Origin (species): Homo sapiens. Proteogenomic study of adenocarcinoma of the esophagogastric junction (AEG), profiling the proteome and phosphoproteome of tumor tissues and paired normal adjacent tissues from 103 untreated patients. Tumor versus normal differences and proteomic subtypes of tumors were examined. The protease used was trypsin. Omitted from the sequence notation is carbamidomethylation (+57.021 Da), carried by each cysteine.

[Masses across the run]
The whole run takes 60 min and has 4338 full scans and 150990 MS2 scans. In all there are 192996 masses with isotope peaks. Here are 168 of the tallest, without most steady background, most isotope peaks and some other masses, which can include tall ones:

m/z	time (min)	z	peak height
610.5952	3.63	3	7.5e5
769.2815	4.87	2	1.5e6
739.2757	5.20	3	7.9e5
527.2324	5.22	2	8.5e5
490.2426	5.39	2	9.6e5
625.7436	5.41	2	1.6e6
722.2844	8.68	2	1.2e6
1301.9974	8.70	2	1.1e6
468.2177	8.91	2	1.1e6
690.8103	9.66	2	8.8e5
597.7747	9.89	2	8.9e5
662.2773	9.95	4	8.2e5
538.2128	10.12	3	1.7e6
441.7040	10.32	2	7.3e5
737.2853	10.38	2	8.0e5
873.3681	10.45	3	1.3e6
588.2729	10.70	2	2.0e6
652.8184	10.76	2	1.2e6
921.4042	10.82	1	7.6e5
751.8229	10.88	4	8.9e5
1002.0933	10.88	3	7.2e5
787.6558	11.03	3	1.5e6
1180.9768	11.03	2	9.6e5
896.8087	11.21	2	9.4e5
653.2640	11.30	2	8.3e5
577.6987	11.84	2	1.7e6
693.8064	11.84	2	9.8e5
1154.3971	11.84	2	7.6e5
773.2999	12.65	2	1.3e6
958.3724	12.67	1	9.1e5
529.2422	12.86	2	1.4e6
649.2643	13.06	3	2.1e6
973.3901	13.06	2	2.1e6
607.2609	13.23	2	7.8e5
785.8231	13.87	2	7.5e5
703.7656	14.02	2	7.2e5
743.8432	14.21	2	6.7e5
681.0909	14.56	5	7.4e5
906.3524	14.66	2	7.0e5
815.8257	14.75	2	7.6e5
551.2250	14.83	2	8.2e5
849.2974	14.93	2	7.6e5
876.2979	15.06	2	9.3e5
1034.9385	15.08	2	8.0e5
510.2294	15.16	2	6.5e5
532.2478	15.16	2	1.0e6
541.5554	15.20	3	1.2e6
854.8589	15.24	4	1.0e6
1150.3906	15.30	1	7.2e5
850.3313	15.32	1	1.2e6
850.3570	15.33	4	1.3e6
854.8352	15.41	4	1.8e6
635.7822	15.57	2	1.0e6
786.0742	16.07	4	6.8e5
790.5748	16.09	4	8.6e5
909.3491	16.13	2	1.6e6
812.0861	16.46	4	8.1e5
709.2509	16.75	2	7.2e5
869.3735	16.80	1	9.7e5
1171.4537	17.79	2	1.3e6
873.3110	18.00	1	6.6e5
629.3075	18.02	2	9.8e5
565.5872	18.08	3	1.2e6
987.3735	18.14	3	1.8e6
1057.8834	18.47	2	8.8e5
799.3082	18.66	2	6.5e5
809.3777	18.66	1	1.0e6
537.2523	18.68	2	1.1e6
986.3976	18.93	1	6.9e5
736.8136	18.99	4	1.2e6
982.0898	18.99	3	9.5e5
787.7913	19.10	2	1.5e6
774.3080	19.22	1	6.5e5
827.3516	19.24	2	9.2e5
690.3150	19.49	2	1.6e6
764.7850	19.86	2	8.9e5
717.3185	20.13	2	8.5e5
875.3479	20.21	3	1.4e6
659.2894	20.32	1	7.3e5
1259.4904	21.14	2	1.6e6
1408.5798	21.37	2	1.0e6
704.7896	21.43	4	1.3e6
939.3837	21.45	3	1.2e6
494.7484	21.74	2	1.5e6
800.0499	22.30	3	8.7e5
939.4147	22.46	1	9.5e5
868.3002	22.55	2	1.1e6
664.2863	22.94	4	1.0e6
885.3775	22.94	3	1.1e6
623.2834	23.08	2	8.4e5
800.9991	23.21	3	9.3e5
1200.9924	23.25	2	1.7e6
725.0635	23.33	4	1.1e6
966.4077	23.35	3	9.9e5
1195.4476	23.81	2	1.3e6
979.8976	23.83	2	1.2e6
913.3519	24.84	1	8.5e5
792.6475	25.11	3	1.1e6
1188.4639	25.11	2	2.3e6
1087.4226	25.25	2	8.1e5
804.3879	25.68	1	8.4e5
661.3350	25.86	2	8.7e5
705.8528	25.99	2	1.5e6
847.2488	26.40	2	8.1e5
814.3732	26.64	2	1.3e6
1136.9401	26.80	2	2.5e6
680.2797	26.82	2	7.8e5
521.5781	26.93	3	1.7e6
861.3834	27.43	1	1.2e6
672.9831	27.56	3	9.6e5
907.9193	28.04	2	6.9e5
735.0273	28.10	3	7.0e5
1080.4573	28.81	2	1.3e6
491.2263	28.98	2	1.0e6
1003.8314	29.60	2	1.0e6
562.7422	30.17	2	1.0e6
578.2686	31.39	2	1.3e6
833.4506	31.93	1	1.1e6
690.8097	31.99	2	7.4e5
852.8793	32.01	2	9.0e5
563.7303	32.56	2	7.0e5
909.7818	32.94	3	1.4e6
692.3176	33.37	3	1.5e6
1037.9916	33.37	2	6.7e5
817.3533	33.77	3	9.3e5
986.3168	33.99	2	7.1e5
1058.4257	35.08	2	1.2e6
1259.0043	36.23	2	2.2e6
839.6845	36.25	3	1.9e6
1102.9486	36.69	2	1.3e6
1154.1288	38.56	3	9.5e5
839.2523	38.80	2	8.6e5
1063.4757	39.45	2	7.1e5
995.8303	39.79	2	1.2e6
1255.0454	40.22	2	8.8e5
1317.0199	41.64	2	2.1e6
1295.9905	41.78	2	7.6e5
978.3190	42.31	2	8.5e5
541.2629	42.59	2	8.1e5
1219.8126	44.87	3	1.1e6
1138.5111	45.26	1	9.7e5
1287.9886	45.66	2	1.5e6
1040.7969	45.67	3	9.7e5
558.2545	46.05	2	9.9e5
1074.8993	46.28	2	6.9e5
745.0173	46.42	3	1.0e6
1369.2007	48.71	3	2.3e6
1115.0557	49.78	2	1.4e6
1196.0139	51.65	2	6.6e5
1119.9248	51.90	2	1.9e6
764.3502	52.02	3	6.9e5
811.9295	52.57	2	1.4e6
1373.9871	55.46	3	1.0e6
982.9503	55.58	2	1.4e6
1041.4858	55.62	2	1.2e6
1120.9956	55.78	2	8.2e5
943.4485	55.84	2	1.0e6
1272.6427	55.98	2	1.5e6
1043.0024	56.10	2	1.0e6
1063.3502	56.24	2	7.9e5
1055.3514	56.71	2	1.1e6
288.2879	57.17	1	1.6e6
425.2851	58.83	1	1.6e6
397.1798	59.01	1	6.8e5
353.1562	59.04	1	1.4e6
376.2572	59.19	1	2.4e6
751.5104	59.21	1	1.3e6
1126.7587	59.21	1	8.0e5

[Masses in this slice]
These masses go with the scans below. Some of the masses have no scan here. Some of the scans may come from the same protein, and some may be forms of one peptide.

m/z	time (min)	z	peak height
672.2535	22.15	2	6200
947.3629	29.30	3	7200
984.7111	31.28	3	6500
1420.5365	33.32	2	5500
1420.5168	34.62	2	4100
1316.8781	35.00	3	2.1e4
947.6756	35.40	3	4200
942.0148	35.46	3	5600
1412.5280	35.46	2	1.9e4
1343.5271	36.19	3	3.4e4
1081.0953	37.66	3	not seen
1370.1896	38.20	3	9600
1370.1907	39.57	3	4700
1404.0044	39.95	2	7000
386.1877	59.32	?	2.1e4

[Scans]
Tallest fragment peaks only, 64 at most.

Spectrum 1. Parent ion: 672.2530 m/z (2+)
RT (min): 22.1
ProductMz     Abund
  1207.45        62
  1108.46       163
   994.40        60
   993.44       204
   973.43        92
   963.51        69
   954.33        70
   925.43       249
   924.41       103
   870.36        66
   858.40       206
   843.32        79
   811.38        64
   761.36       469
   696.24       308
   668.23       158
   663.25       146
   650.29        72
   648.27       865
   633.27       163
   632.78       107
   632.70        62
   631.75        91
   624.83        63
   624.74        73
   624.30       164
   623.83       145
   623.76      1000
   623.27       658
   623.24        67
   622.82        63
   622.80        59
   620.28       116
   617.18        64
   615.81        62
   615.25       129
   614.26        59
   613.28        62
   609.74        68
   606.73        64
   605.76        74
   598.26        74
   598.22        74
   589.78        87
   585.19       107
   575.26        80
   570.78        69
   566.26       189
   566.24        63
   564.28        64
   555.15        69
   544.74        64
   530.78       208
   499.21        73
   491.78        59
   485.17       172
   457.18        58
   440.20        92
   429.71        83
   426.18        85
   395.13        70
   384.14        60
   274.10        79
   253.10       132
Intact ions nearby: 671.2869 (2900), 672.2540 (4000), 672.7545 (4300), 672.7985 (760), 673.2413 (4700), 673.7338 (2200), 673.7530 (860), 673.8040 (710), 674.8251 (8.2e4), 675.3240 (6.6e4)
Ions assigned: 648.27 [y5], 761.36 [y6], 924.41 [y7], 696.24 [b5], 993.44 [y8-H3PO4], 1108.46 [y9-H3PO4], 485.17 [b4-H3PO4], 598.26 [b5-H3PO4], 623.27 [precursor-H3PO4(2+)], 663.25 [precursor-H2O(2+)], 623.76 [precursor-H3PO4(2+) iso1]
Best candidate: HDS[Phospho]YIPCSER, probability 0.99

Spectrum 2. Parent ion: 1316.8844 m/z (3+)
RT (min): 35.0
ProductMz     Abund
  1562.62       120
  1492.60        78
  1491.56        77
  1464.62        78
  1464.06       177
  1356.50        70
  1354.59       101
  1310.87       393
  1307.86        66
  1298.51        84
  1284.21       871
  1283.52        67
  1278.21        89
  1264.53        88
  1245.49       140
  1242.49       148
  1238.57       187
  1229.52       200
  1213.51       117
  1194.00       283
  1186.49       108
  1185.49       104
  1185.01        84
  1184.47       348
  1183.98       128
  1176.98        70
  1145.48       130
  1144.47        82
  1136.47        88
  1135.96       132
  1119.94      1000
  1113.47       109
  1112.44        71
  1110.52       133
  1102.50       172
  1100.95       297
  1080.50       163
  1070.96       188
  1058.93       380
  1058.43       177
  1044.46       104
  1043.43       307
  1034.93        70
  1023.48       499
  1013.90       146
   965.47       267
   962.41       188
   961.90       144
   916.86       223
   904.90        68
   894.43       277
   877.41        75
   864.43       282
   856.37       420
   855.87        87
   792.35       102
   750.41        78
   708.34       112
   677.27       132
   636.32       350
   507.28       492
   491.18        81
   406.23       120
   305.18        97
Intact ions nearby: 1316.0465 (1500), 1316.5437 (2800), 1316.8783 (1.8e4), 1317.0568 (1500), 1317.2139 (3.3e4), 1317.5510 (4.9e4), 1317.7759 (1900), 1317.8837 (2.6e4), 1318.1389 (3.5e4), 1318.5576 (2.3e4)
Ions assigned: 305.18 [y3], 406.23 [y4], 507.28 [y5], 636.32 [y6], 864.43 [y8], 965.47 [y9], 1080.50 [y10], 1491.56 [y13], 1562.62 [y14], 1013.90 [y18(2+)], 1119.94 [y20(2+)], 1183.98 [y21(2+)], 1298.51 [y23(2+)], 1245.49 [y33(3+)], 708.34 [b6], 894.43 [b8], 1023.48 [b9], 1110.52 [b10], 1238.57 [b11], 855.87 [b15(2+)], 961.90 [b17(2+)], 1043.43 [b18(2+)], 1100.95 [b19(2+)], 1144.47 [b20(2+)], 1194.00 [b21(2+)], 1229.52 [b22(2+)], 1492.60 [b26(2+)], 1464.62 [y14-H3PO4], 1070.96 [y20-H3PO4(2+)], 877.41 [b8-NH3], 1034.93 [b18-NH3(2+)], 1135.96 [b20-NH3(2+)], 1185.01 [b21-H2O(2+)], 1185.49 [b21-NH3(2+)], 1284.21 [precursor-H3PO4(3+)], 1310.87 [precursor-H2O(3+)], 491.18 [int PDYD], 677.27 [int PDYDSV], 962.41 [b17(2+) iso1], 1184.47 [y21(2+) iso1]
Best candidate: TINNQHSVESQDNDQPDYDSVAS[Phospho]DEDTDLETTASK, probability 0.98

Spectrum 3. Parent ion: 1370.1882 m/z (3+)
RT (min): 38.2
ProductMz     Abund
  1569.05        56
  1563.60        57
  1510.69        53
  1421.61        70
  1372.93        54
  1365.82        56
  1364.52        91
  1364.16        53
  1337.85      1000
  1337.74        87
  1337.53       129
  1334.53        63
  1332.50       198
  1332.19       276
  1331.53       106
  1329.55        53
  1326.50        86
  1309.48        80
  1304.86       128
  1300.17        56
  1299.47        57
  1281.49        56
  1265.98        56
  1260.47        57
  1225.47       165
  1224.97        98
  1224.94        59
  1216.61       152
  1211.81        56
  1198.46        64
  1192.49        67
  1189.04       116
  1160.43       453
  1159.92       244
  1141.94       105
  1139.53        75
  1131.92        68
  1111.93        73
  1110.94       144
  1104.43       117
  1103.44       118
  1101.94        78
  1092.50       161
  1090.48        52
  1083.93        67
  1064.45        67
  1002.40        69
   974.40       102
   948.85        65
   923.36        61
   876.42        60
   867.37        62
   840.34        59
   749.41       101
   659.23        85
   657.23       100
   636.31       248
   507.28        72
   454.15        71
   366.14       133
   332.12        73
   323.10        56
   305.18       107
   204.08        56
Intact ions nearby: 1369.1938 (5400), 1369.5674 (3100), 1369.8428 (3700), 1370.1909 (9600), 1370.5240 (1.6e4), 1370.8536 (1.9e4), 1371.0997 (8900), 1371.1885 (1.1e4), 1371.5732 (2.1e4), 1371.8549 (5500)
Ions assigned: 305.18 [y3], 507.28 [y5], 636.31 [y6], 749.41 [y7], 1159.92 [y20(2+)], 1281.49 [y22(2+)], 974.40 [b8], 1103.44 [b9], 1309.48 [b22(2+)], 923.36 [y17-H3PO4(2+)], 1110.94 [y20-H3PO4(2+)], 876.42 [b8-H3PO4], 1092.50 [b10-H3PO4], 1131.92 [b19-H2O(2+)], 1224.97 [b21-H3PO4(2+)], 1337.53 [precursor-H3PO4(3+)], 1364.16 [precursor-H2O(3+)], 1364.52 [precursor-NH3(3+)], 1160.43 [y20(2+) iso1], 1225.47 [b21-H3PO4(2+) iso1]
Best candidate: TINNQHS[Phospho]VESQDNDQPDYDS[Phospho]VAS[Phospho]DEDTDLETTASK, probability 0.20 / T[Phospho]INNQHSVESQDNDQPDYDS[Phospho]VAS[Phospho]DEDTDLETTASK, probability 0.20 / T[Phospho]INNQHSVESQDNDQPDYDS[Phospho]VASDEDT[Phospho]DLETTASK, probability 0.15 / TINNQHS[Phospho]VESQDNDQPDYDS[Phospho]VASDEDT[Phospho]DLETTASK, probability 0.15 / none of these, probability 0.30
Same sequence; the site is what is uncertain.

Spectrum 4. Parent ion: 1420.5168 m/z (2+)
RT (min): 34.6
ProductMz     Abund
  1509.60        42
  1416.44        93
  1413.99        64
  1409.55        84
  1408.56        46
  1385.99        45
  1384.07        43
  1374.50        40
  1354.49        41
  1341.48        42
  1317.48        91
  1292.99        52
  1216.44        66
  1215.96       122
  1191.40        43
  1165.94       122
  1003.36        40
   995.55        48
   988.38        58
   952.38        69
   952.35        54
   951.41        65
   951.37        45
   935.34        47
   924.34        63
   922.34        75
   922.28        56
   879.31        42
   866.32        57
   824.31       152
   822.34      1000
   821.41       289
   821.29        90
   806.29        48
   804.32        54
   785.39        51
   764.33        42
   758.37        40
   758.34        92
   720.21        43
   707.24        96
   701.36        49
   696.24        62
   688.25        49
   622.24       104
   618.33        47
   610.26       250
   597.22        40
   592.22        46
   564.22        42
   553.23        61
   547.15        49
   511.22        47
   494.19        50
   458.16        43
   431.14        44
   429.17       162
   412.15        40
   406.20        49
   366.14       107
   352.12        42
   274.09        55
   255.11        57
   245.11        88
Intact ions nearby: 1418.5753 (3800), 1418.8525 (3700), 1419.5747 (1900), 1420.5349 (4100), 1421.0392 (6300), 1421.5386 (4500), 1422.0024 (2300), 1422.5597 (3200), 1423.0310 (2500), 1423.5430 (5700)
Ions assigned: 406.20 [y4], 553.23 [y5], 610.26 [y6], 822.34 [y8], 951.37 [y9], 1408.56 [y13], 1509.60 [y14], 1215.96 [y22(2+)], 758.34 [y8-CH4SO], 804.32 [y8-H2O], 720.21 [b6-NH3], 922.28 [b8-NH3], 494.19 [int YDNT], 592.22 [int PESDY]
Best candidate: QNS[Phospho]TPESDYDNTPNDMEPDGM[Oxidation]GSSR, probability 0.50 / QNST[Phospho]PESDYDNTPNDMEPDGM[Oxidation]GSSR, probability 0.35 / none of these, probability 0.15
Same sequence; the site is what is uncertain.

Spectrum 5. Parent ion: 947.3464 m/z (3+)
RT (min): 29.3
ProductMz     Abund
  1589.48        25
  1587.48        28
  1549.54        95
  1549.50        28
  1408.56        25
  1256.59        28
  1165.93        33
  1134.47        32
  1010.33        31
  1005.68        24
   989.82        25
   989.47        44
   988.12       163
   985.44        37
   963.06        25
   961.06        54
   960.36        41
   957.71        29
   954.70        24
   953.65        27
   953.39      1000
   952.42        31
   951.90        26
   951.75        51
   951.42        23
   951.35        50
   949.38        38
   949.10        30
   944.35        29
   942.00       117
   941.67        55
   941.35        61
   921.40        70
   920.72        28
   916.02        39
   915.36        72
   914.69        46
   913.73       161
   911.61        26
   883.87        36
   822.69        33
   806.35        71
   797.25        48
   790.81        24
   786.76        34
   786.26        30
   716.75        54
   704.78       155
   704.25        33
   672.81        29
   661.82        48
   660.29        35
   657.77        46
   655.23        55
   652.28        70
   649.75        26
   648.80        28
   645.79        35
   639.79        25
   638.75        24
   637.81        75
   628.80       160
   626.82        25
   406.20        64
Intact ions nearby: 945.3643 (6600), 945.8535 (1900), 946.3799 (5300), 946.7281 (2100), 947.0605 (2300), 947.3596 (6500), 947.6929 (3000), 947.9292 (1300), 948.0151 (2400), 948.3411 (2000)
Ions assigned: 406.20 [y4], 806.35 [y8], 1408.56 [y13], 704.78 [y13(2+)], 951.35 [y17(2+)], 914.69 [precursor-H3PO4(3+)], 941.35 [precursor-H2O(3+)], 941.67 [precursor-NH3(3+)], 942.00 [precursor-NH3(3+) iso1]
Best candidate: QNST[Phospho]PESDYDNTPNDM[Oxidation]EPDGMGSSR, probability 0.25 / QNS[Phospho]TPESDYDNTPNDM[Oxidation]EPDGMGSSR, probability 0.15 / QNSTPES[Phospho]DYDNTPNDM[Oxidation]EPDGMGSSR, probability 0.05 / QNSTPESDY[Phospho]DNTPNDM[Oxidation]EPDGMGSSR, probability 0.05 / none of these, probability 0.50
Same sequence; the site is what is uncertain.

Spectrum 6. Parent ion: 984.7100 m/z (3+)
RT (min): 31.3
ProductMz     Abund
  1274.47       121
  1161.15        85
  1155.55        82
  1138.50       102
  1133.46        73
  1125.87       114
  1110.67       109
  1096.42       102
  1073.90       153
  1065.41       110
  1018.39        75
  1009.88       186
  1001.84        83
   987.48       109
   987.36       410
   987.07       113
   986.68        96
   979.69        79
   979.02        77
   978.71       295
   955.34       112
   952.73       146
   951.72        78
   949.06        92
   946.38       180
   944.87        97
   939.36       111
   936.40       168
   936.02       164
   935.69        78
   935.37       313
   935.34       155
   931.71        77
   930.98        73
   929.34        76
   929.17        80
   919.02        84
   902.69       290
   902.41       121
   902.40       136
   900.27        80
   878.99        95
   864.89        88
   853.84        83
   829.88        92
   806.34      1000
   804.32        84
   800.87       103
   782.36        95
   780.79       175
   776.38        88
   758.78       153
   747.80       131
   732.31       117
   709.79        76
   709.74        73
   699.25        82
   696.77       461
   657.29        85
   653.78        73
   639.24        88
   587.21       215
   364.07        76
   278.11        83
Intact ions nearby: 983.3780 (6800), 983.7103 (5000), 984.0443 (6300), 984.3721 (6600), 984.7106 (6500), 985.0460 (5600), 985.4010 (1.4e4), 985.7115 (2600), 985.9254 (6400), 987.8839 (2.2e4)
Ions assigned: 806.34 [y8], 935.37 [y9], 696.77 [y13(2+)], 804.32 [y15(2+)], 639.24 [b5], 780.79 [b13(2+)], 1073.90 [b18(2+)], 935.34 [b8-NH3], 978.71 [precursor-H2O(3+)], 979.02 [precursor-NH3(3+)], 587.21 [int PNDME]
Best candidate: KQNST[Phospho]PESDYDNTPNDMEPDGMGSSR, probability 0.25 / KQNS[Phospho]TPESDYDNTPNDMEPDGMGSSR, probability 0.20 / KQNSTPESDY[Phospho]DNTPNDMEPDGMGSSR, probability 0.10 / none of these, probability 0.45
Same sequence; the site is what is uncertain.

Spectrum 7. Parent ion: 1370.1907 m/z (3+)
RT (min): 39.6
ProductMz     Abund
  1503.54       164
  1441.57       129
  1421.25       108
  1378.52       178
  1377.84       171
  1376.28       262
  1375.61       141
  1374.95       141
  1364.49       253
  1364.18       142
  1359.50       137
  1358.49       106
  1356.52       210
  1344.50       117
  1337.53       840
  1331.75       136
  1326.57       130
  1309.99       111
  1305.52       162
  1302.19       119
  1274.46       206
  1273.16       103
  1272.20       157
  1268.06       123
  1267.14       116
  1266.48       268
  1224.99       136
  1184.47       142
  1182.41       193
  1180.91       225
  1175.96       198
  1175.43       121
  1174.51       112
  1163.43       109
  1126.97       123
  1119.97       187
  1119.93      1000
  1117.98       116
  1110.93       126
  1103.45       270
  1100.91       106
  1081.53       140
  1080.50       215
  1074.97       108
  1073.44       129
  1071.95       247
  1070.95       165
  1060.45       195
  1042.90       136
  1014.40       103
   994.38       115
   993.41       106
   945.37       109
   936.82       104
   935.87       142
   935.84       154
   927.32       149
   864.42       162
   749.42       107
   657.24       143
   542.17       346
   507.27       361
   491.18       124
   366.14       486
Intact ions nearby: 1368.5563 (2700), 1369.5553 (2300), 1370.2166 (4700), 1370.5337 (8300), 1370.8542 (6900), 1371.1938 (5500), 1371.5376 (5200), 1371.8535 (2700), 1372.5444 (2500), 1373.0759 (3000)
Ions assigned: 507.27 [y5], 749.42 [y7], 864.42 [y8], 1080.50 [y10], 1119.93 [y20(2+)], 1503.54 [y26(2+)], 1103.45 [b9], 935.84 [b15(2+)], 1180.91 [b19(2+)], 1070.95 [y20-H3PO4(2+)], 1110.93 [y20-H2O(2+)], 927.32 [b15-NH3(2+)], 1175.43 [b20-H3PO4(2+)], 1224.99 [b21-H3PO4(2+)], 1337.53 [precursor-H3PO4(3+)], 1364.18 [precursor-H2O(3+)], 1364.49 [precursor-NH3(3+)]
Best candidate: TINNQHS[Phospho]VES[Phospho]QDNDQPDYDSVAS[Phospho]DEDTDLETTASK, probability 0.35 / T[Phospho]INNQHSVES[Phospho]QDNDQPDYDSVAS[Phospho]DEDTDLETTASK, probability 0.25 / TINNQHS[Phospho]VES[Phospho]QDNDQPDYDS[Phospho]VASDEDTDLETTASK, probability 0.05 / T[Phospho]INNQHSVES[Phospho]QDNDQPDYDS[Phospho]VASDEDTDLETTASK, probability 0.05 / none of these, probability 0.30
Same sequence; the site is what is uncertain.

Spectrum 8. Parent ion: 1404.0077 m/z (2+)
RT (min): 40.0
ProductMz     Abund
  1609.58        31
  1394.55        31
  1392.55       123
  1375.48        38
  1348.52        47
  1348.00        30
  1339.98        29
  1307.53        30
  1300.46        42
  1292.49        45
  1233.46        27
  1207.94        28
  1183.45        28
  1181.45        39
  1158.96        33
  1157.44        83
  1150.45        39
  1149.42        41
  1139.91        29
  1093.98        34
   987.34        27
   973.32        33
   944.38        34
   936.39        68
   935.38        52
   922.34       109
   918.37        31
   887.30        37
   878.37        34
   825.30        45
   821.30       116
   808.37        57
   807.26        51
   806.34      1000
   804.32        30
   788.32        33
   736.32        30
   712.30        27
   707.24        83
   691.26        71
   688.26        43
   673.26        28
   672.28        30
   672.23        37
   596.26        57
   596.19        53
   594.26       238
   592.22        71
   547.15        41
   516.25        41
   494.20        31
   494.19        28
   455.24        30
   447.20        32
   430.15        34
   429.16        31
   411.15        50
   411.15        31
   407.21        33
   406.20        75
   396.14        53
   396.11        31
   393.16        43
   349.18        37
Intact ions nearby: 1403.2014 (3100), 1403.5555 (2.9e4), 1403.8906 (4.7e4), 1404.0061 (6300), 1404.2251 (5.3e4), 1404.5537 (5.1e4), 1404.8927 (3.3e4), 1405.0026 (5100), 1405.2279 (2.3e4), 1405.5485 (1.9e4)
Ions assigned: 349.18 [y3], 406.20 [y4], 594.26 [y6], 806.34 [y8], 935.38 [y9], 1181.45 [y11], 1392.55 [y13], 804.32 [y15(2+)], 1157.44 [y21(2+)], 807.26 [b7], 788.32 [y8-H2O], 688.26 [y13-NH3(2+)], 1339.98 [y24-NH3(2+)], 429.16 [int PESD], 592.22 [int PESDY], 707.24 [int PESDYD]
Best candidate: [Gln->pyro-Glu]-QNST[Phospho]PESDYDNTPNDMEPDGMGSSR, probability 0.55 / [Gln->pyro-Glu]-QNS[Phospho]TPESDYDNTPNDMEPDGMGSSR, probability 0.25 / none of these, probability 0.20
Same sequence; the site is what is uncertain.

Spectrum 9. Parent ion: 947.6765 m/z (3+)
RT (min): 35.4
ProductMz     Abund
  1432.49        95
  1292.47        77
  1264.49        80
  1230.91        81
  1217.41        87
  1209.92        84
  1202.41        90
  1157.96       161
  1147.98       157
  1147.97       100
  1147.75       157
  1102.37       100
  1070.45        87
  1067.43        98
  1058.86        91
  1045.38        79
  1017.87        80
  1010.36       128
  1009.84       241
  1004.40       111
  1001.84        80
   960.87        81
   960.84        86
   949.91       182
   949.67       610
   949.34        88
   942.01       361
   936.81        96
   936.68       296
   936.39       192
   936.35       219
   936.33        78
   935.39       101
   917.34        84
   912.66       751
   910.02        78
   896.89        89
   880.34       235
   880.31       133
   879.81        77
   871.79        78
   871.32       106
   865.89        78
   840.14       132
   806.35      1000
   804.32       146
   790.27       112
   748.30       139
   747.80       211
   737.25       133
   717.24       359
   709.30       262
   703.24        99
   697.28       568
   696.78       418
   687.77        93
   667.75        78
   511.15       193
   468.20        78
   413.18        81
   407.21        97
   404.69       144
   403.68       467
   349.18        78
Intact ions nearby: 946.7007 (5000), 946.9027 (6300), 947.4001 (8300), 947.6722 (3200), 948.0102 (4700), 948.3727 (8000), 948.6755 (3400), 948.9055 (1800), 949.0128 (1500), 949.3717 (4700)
Ions assigned: 349.18 [y3], 709.30 [y7], 806.35 [y8], 403.68 [y8(2+)], 935.39 [y9], 468.20 [y9(2+)], 511.15 [b4], 737.25 [b6], 1102.37 [b9], 1217.41 [b10], 1432.49 [b12], 413.18 [b4-H3PO4], 1004.40 [b9-H3PO4], 936.39 [y9 iso1]
Best candidate: QNST[Phospho]PESDYDNTPNDM[Oxidation]EPDGMGSSR isolated at M+1, probability 0.40 / QNS[Phospho]TPESDYDNTPNDM[Oxidation]EPDGMGSSR isolated at M+1, probability 0.25 / QNS[Phospho]TPESDYDNTPN[Deamidated]DM[Oxidation]EPDGMGSSR, probability 0.05 / QNSTPES[Phospho]DYDNTPNDM[Oxidation]EPDGMGSSR isolated at M+1, probability 0.05 / none of these, probability 0.25

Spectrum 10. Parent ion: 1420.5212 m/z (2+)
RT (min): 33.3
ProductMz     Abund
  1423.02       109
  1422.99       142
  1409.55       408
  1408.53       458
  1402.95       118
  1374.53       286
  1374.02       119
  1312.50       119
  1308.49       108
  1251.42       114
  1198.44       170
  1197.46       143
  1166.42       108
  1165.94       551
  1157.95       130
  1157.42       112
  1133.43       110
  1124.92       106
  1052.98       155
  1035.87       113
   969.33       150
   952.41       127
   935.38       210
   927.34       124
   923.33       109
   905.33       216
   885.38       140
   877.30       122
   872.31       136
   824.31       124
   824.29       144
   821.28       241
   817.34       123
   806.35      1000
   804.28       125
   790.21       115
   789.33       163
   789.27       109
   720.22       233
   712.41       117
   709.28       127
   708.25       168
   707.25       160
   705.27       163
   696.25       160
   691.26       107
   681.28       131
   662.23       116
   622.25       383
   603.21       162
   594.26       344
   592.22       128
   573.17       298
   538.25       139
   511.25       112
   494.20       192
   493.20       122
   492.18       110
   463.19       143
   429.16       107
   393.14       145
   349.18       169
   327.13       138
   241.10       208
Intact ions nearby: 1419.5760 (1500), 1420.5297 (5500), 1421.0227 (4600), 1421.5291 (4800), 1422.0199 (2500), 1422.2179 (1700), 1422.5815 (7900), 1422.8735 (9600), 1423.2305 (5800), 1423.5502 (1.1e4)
Ions assigned: 349.18 [y3], 594.26 [y6], 806.35 [y8], 935.38 [y9], 1197.46 [y11], 1408.53 [y13], 824.29 [b7], 789.33 [y8-NH3], 720.22 [b6-NH3], 592.22 [int PESDY], 603.21 [int PNDM[Oxidation]E], 707.25 [int PESDYD]
Best candidate: QNST[Phospho]PESDYDNTPNDM[Oxidation]EPDGMGSSR, probability 0.50 / QNS[Phospho]TPESDYDNTPNDM[Oxidation]EPDGMGSSR, probability 0.25 / QNSTPESDYDNT[Phospho]PNDM[Oxidation]EPDGMGSSR, probability 0.05 / none of these, probability 0.20
Same sequence; the site is what is uncertain.

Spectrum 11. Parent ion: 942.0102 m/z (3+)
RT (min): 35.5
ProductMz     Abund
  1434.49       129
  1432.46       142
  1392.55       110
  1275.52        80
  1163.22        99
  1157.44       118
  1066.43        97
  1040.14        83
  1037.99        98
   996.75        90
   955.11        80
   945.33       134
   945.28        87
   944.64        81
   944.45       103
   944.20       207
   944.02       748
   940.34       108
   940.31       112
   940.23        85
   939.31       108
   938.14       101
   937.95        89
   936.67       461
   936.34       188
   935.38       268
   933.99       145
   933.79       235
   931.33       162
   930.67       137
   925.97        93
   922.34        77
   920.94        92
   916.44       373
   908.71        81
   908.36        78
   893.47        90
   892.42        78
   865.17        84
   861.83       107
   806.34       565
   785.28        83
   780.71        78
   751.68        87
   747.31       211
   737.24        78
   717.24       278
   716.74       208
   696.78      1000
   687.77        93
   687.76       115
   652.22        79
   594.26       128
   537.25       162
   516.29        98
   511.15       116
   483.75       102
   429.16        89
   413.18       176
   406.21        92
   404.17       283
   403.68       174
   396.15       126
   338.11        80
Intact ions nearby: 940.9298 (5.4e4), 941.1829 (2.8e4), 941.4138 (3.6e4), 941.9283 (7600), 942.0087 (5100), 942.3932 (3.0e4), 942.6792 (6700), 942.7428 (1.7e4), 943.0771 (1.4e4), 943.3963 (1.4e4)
Ions assigned: 406.21 [y4], 537.25 [y5], 594.26 [y6], 806.34 [y8], 403.68 [y8(2+)], 935.38 [y9], 1066.43 [y10], 1392.55 [y13], 696.78 [y13(2+)], 747.31 [y14(2+)], 861.83 [y16(2+)], 1157.44 [y21(2+)], 511.15 [b4], 737.24 [b6], 939.31 [b8], 1432.46 [b12], 687.77 [y13-H2O(2+)], 413.18 [b4-H3PO4], 936.34 [precursor-NH3(3+)], 429.16 [int PESD], 936.67 [precursor-NH3(3+) iso1]
Best candidate: QNST[Phospho]PESDYDNTPNDMEPDGMGSSR, probability 0.55 / QNS[Phospho]TPESDYDNTPNDMEPDGMGSSR, probability 0.40
Same sequence; the site is what is uncertain.

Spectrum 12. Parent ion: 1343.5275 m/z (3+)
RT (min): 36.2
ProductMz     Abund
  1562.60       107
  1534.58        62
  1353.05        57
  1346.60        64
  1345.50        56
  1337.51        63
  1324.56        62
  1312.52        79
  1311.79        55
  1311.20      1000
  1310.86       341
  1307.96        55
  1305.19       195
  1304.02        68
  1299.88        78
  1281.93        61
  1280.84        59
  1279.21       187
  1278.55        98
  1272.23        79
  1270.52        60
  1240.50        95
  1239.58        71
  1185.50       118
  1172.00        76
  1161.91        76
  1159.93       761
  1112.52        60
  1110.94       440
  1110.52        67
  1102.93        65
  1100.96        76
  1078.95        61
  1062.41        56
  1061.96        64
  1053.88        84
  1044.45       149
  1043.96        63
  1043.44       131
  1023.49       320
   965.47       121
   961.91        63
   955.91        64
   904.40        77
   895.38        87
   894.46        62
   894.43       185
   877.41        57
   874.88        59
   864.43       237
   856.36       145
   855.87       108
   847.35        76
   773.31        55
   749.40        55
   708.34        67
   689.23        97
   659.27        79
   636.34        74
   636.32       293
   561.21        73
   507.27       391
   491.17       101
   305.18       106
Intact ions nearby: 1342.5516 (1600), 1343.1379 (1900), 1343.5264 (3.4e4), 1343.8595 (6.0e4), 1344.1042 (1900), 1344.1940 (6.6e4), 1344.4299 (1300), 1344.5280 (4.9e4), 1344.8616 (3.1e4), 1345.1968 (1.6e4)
Relative to scan 2, this peptide measures about 79.93 Da heavier. The peaks in common include that scan's b18(2+), b19(2+), y3, y5, y6, y8, y9 and y14. Moved by the same mass, divided by the ion's charge: that scan's y18(2+) to 1053.88, y20(2+) to 1159.93.
Ions assigned: 305.18 [y3], 507.27 [y5], 636.32 [y6], 749.40 [y7], 864.43 [y8], 965.47 [y9], 1324.56 [y12], 1562.60 [y14], 1053.88 [y18(2+)], 1159.93 [y20(2+)], 708.34 [b6], 894.43 [b8], 1023.49 [b9], 1110.52 [b10], 855.87 [b15(2+)], 904.40 [b16(2+)], 961.91 [b17(2+)], 1043.44 [b18(2+)], 1100.96 [b19(2+)], 1062.41 [y19-H3PO4(2+)], 1110.94 [y20-H3PO4(2+)], 877.41 [b8-NH3], 847.35 [b15-NH3(2+)], 895.38 [b16-H2O(2+)], 1304.02 [b23-H3PO4(2+)], 1310.86 [precursor-H3PO4(3+)], 1337.51 [precursor-H2O(3+)], 491.17 [int PDYD], 856.36 [b15(2+) iso1], 1311.20 [precursor-H3PO4(3+) iso1]
Best candidate: TINNQHSVESQDNDQPDYDS[Phospho]VAS[Phospho]DEDTDLETTASK, probability 0.90 / TINNQHSVESQDNDQPDY[Phospho]DSVAS[Phospho]DEDTDLETTASK, probability 0.05
Same sequence; the site is what is uncertain.

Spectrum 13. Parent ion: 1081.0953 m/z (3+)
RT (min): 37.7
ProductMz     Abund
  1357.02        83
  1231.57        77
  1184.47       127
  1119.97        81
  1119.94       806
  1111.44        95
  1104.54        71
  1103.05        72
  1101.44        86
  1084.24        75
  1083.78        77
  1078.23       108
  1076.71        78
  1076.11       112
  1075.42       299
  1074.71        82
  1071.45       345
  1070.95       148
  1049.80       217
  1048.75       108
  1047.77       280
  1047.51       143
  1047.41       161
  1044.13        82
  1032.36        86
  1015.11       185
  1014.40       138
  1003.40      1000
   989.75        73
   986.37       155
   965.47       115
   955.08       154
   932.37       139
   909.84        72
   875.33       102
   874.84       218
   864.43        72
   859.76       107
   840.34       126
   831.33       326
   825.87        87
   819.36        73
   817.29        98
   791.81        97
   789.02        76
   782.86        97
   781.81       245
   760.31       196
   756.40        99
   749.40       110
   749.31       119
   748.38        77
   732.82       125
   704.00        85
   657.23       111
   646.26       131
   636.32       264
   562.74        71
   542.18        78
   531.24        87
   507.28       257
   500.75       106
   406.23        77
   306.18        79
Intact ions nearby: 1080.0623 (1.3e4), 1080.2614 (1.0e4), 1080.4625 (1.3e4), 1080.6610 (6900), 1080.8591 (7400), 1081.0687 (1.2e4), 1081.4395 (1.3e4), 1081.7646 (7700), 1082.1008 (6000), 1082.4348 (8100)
Against scan 2, the neutral mass is about 707.37 Da lighter. Shared peaks include that scan's y4, y5, y6, y8, y9 and y20(2+).
Ions assigned: 406.23 [y4], 507.28 [y5], 636.32 [y6], 749.40 [y7], 864.43 [y8], 965.47 [y9], 781.81 [y14(2+)], 831.33 [y15(2+)], 874.84 [y16(2+)], 932.37 [y17(2+)], 1119.94 [y20(2+)], 531.24 [b5], 646.26 [b6], 760.31 [b7], 875.33 [b8], 1003.40 [b9], 732.82 [y14-H3PO4(2+)], 825.87 [y16-H3PO4(2+)], 1070.95 [y20-H3PO4(2+)], 1111.44 [y20-NH3(2+)], 986.37 [b9-NH3], 1075.42 [precursor-NH3(3+)], 1071.45 [y20-H3PO4(2+) iso1]
Best candidate: SVESQDNDQPDYDSVAS[Phospho]DEDTDLETTASK, probability 0.95

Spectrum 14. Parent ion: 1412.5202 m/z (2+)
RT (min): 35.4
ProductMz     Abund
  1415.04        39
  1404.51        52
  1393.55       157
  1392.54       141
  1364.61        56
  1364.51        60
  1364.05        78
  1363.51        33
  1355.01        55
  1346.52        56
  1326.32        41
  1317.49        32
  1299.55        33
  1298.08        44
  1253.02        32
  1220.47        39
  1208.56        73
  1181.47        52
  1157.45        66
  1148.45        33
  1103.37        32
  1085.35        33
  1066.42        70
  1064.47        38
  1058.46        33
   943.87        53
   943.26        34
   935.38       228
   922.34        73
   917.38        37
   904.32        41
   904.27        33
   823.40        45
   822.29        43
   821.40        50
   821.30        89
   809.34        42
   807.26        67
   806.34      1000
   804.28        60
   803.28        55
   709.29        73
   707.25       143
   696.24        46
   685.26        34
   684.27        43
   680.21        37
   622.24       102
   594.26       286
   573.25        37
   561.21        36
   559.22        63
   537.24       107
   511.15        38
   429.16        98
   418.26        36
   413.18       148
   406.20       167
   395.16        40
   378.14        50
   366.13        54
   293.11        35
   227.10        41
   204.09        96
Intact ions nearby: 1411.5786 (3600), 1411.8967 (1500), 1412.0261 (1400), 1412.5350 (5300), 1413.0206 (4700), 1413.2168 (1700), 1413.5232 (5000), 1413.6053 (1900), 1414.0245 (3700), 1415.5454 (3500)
Ions assigned: 406.20 [y4], 537.24 [y5], 594.26 [y6], 709.29 [y7], 806.34 [y8], 935.38 [y9], 1066.42 [y10], 1392.54 [y13], 1157.45 [y21(2+)], 511.15 [b4], 917.38 [y9-H2O], 413.18 [b4-H3PO4], 807.26 [b7-NH3], 1085.35 [b9-NH3], 227.10 [int PE], 366.13 [int SDY], 429.16 [int PESD], 684.27 [int PNDMEP], 707.25 [int PESDYD], 1393.55 [y13 iso1]
Best candidate: QNST[Phospho]PESDYDNTPNDMEPDGMGSSR, probability 0.55 / QNS[Phospho]TPESDYDNTPNDMEPDGMGSSR, probability 0.30 / none of these, probability 0.15
Same sequence; the site is what is uncertain.

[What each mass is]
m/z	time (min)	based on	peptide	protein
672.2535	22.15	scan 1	HDS[Phospho]YIPCSER	GIT2
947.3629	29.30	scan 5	QNST[Phospho]PESDYDNTPNDM[Oxidation]EPDGMGSSR (only a guess)	GIT2, if the peptide is right
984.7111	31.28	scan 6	KQNST[Phospho]PESDYDNTPNDMEPDGMGSSR (only a guess)	GIT2, if the peptide is right
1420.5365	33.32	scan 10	QNST[Phospho]PESDYDNTPNDM[Oxidation]EPDGMGSSR (site uncertain)	GIT2
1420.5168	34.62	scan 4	QNS[Phospho]TPESDYDNTPNDMEPDGM[Oxidation]GSSR (site uncertain)	GIT2
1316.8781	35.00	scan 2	TINNQHSVESQDNDQPDYDSVAS[Phospho]DEDTDLETTASK	GIT2
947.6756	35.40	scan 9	QNST[Phospho]PESDYDNTPNDM[Oxidation]EPDGMGSSR isolated at M+1 (only a guess)	GIT2, if the peptide is right
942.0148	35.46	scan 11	QNST[Phospho]PESDYDNTPNDMEPDGMGSSR (site uncertain)	GIT2
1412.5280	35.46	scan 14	QNST[Phospho]PESDYDNTPNDMEPDGMGSSR (site uncertain)	GIT2
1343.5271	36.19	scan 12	TINNQHSVESQDNDQPDYDS[Phospho]VAS[Phospho]DEDTDLETTASK (site uncertain)	GIT2
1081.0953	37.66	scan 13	SVESQDNDQPDYDSVAS[Phospho]DEDTDLETTASK	GIT2
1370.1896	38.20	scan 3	TINNQHS[Phospho]VESQDNDQPDYDS[Phospho]VAS[Phospho]DEDTDLETTASK (only a guess)	GIT2, if the peptide is right
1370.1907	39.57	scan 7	TINNQHS[Phospho]VES[Phospho]QDNDQPDYDSVAS[Phospho]DEDTDLETTASK (only a guess)	GIT2, if the peptide is right
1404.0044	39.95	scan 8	[Gln->pyro-Glu]-QNST[Phospho]PESDYDNTPNDMEPDGMGSSR (uncertain)	GIT2, if the peptide is right
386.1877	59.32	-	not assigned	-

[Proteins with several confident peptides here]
- Scans 1, 2, 4, 10, 11, 12, 13 and 14: 4 peptides of ARF GTPase-activating protein GIT2 (GIT2, Q14161). These scans cover residues 375-409, 584-608 and 666-675 of its 759 residues. Scans 3, 5, 6, 7, 8 and 9 may belong here too.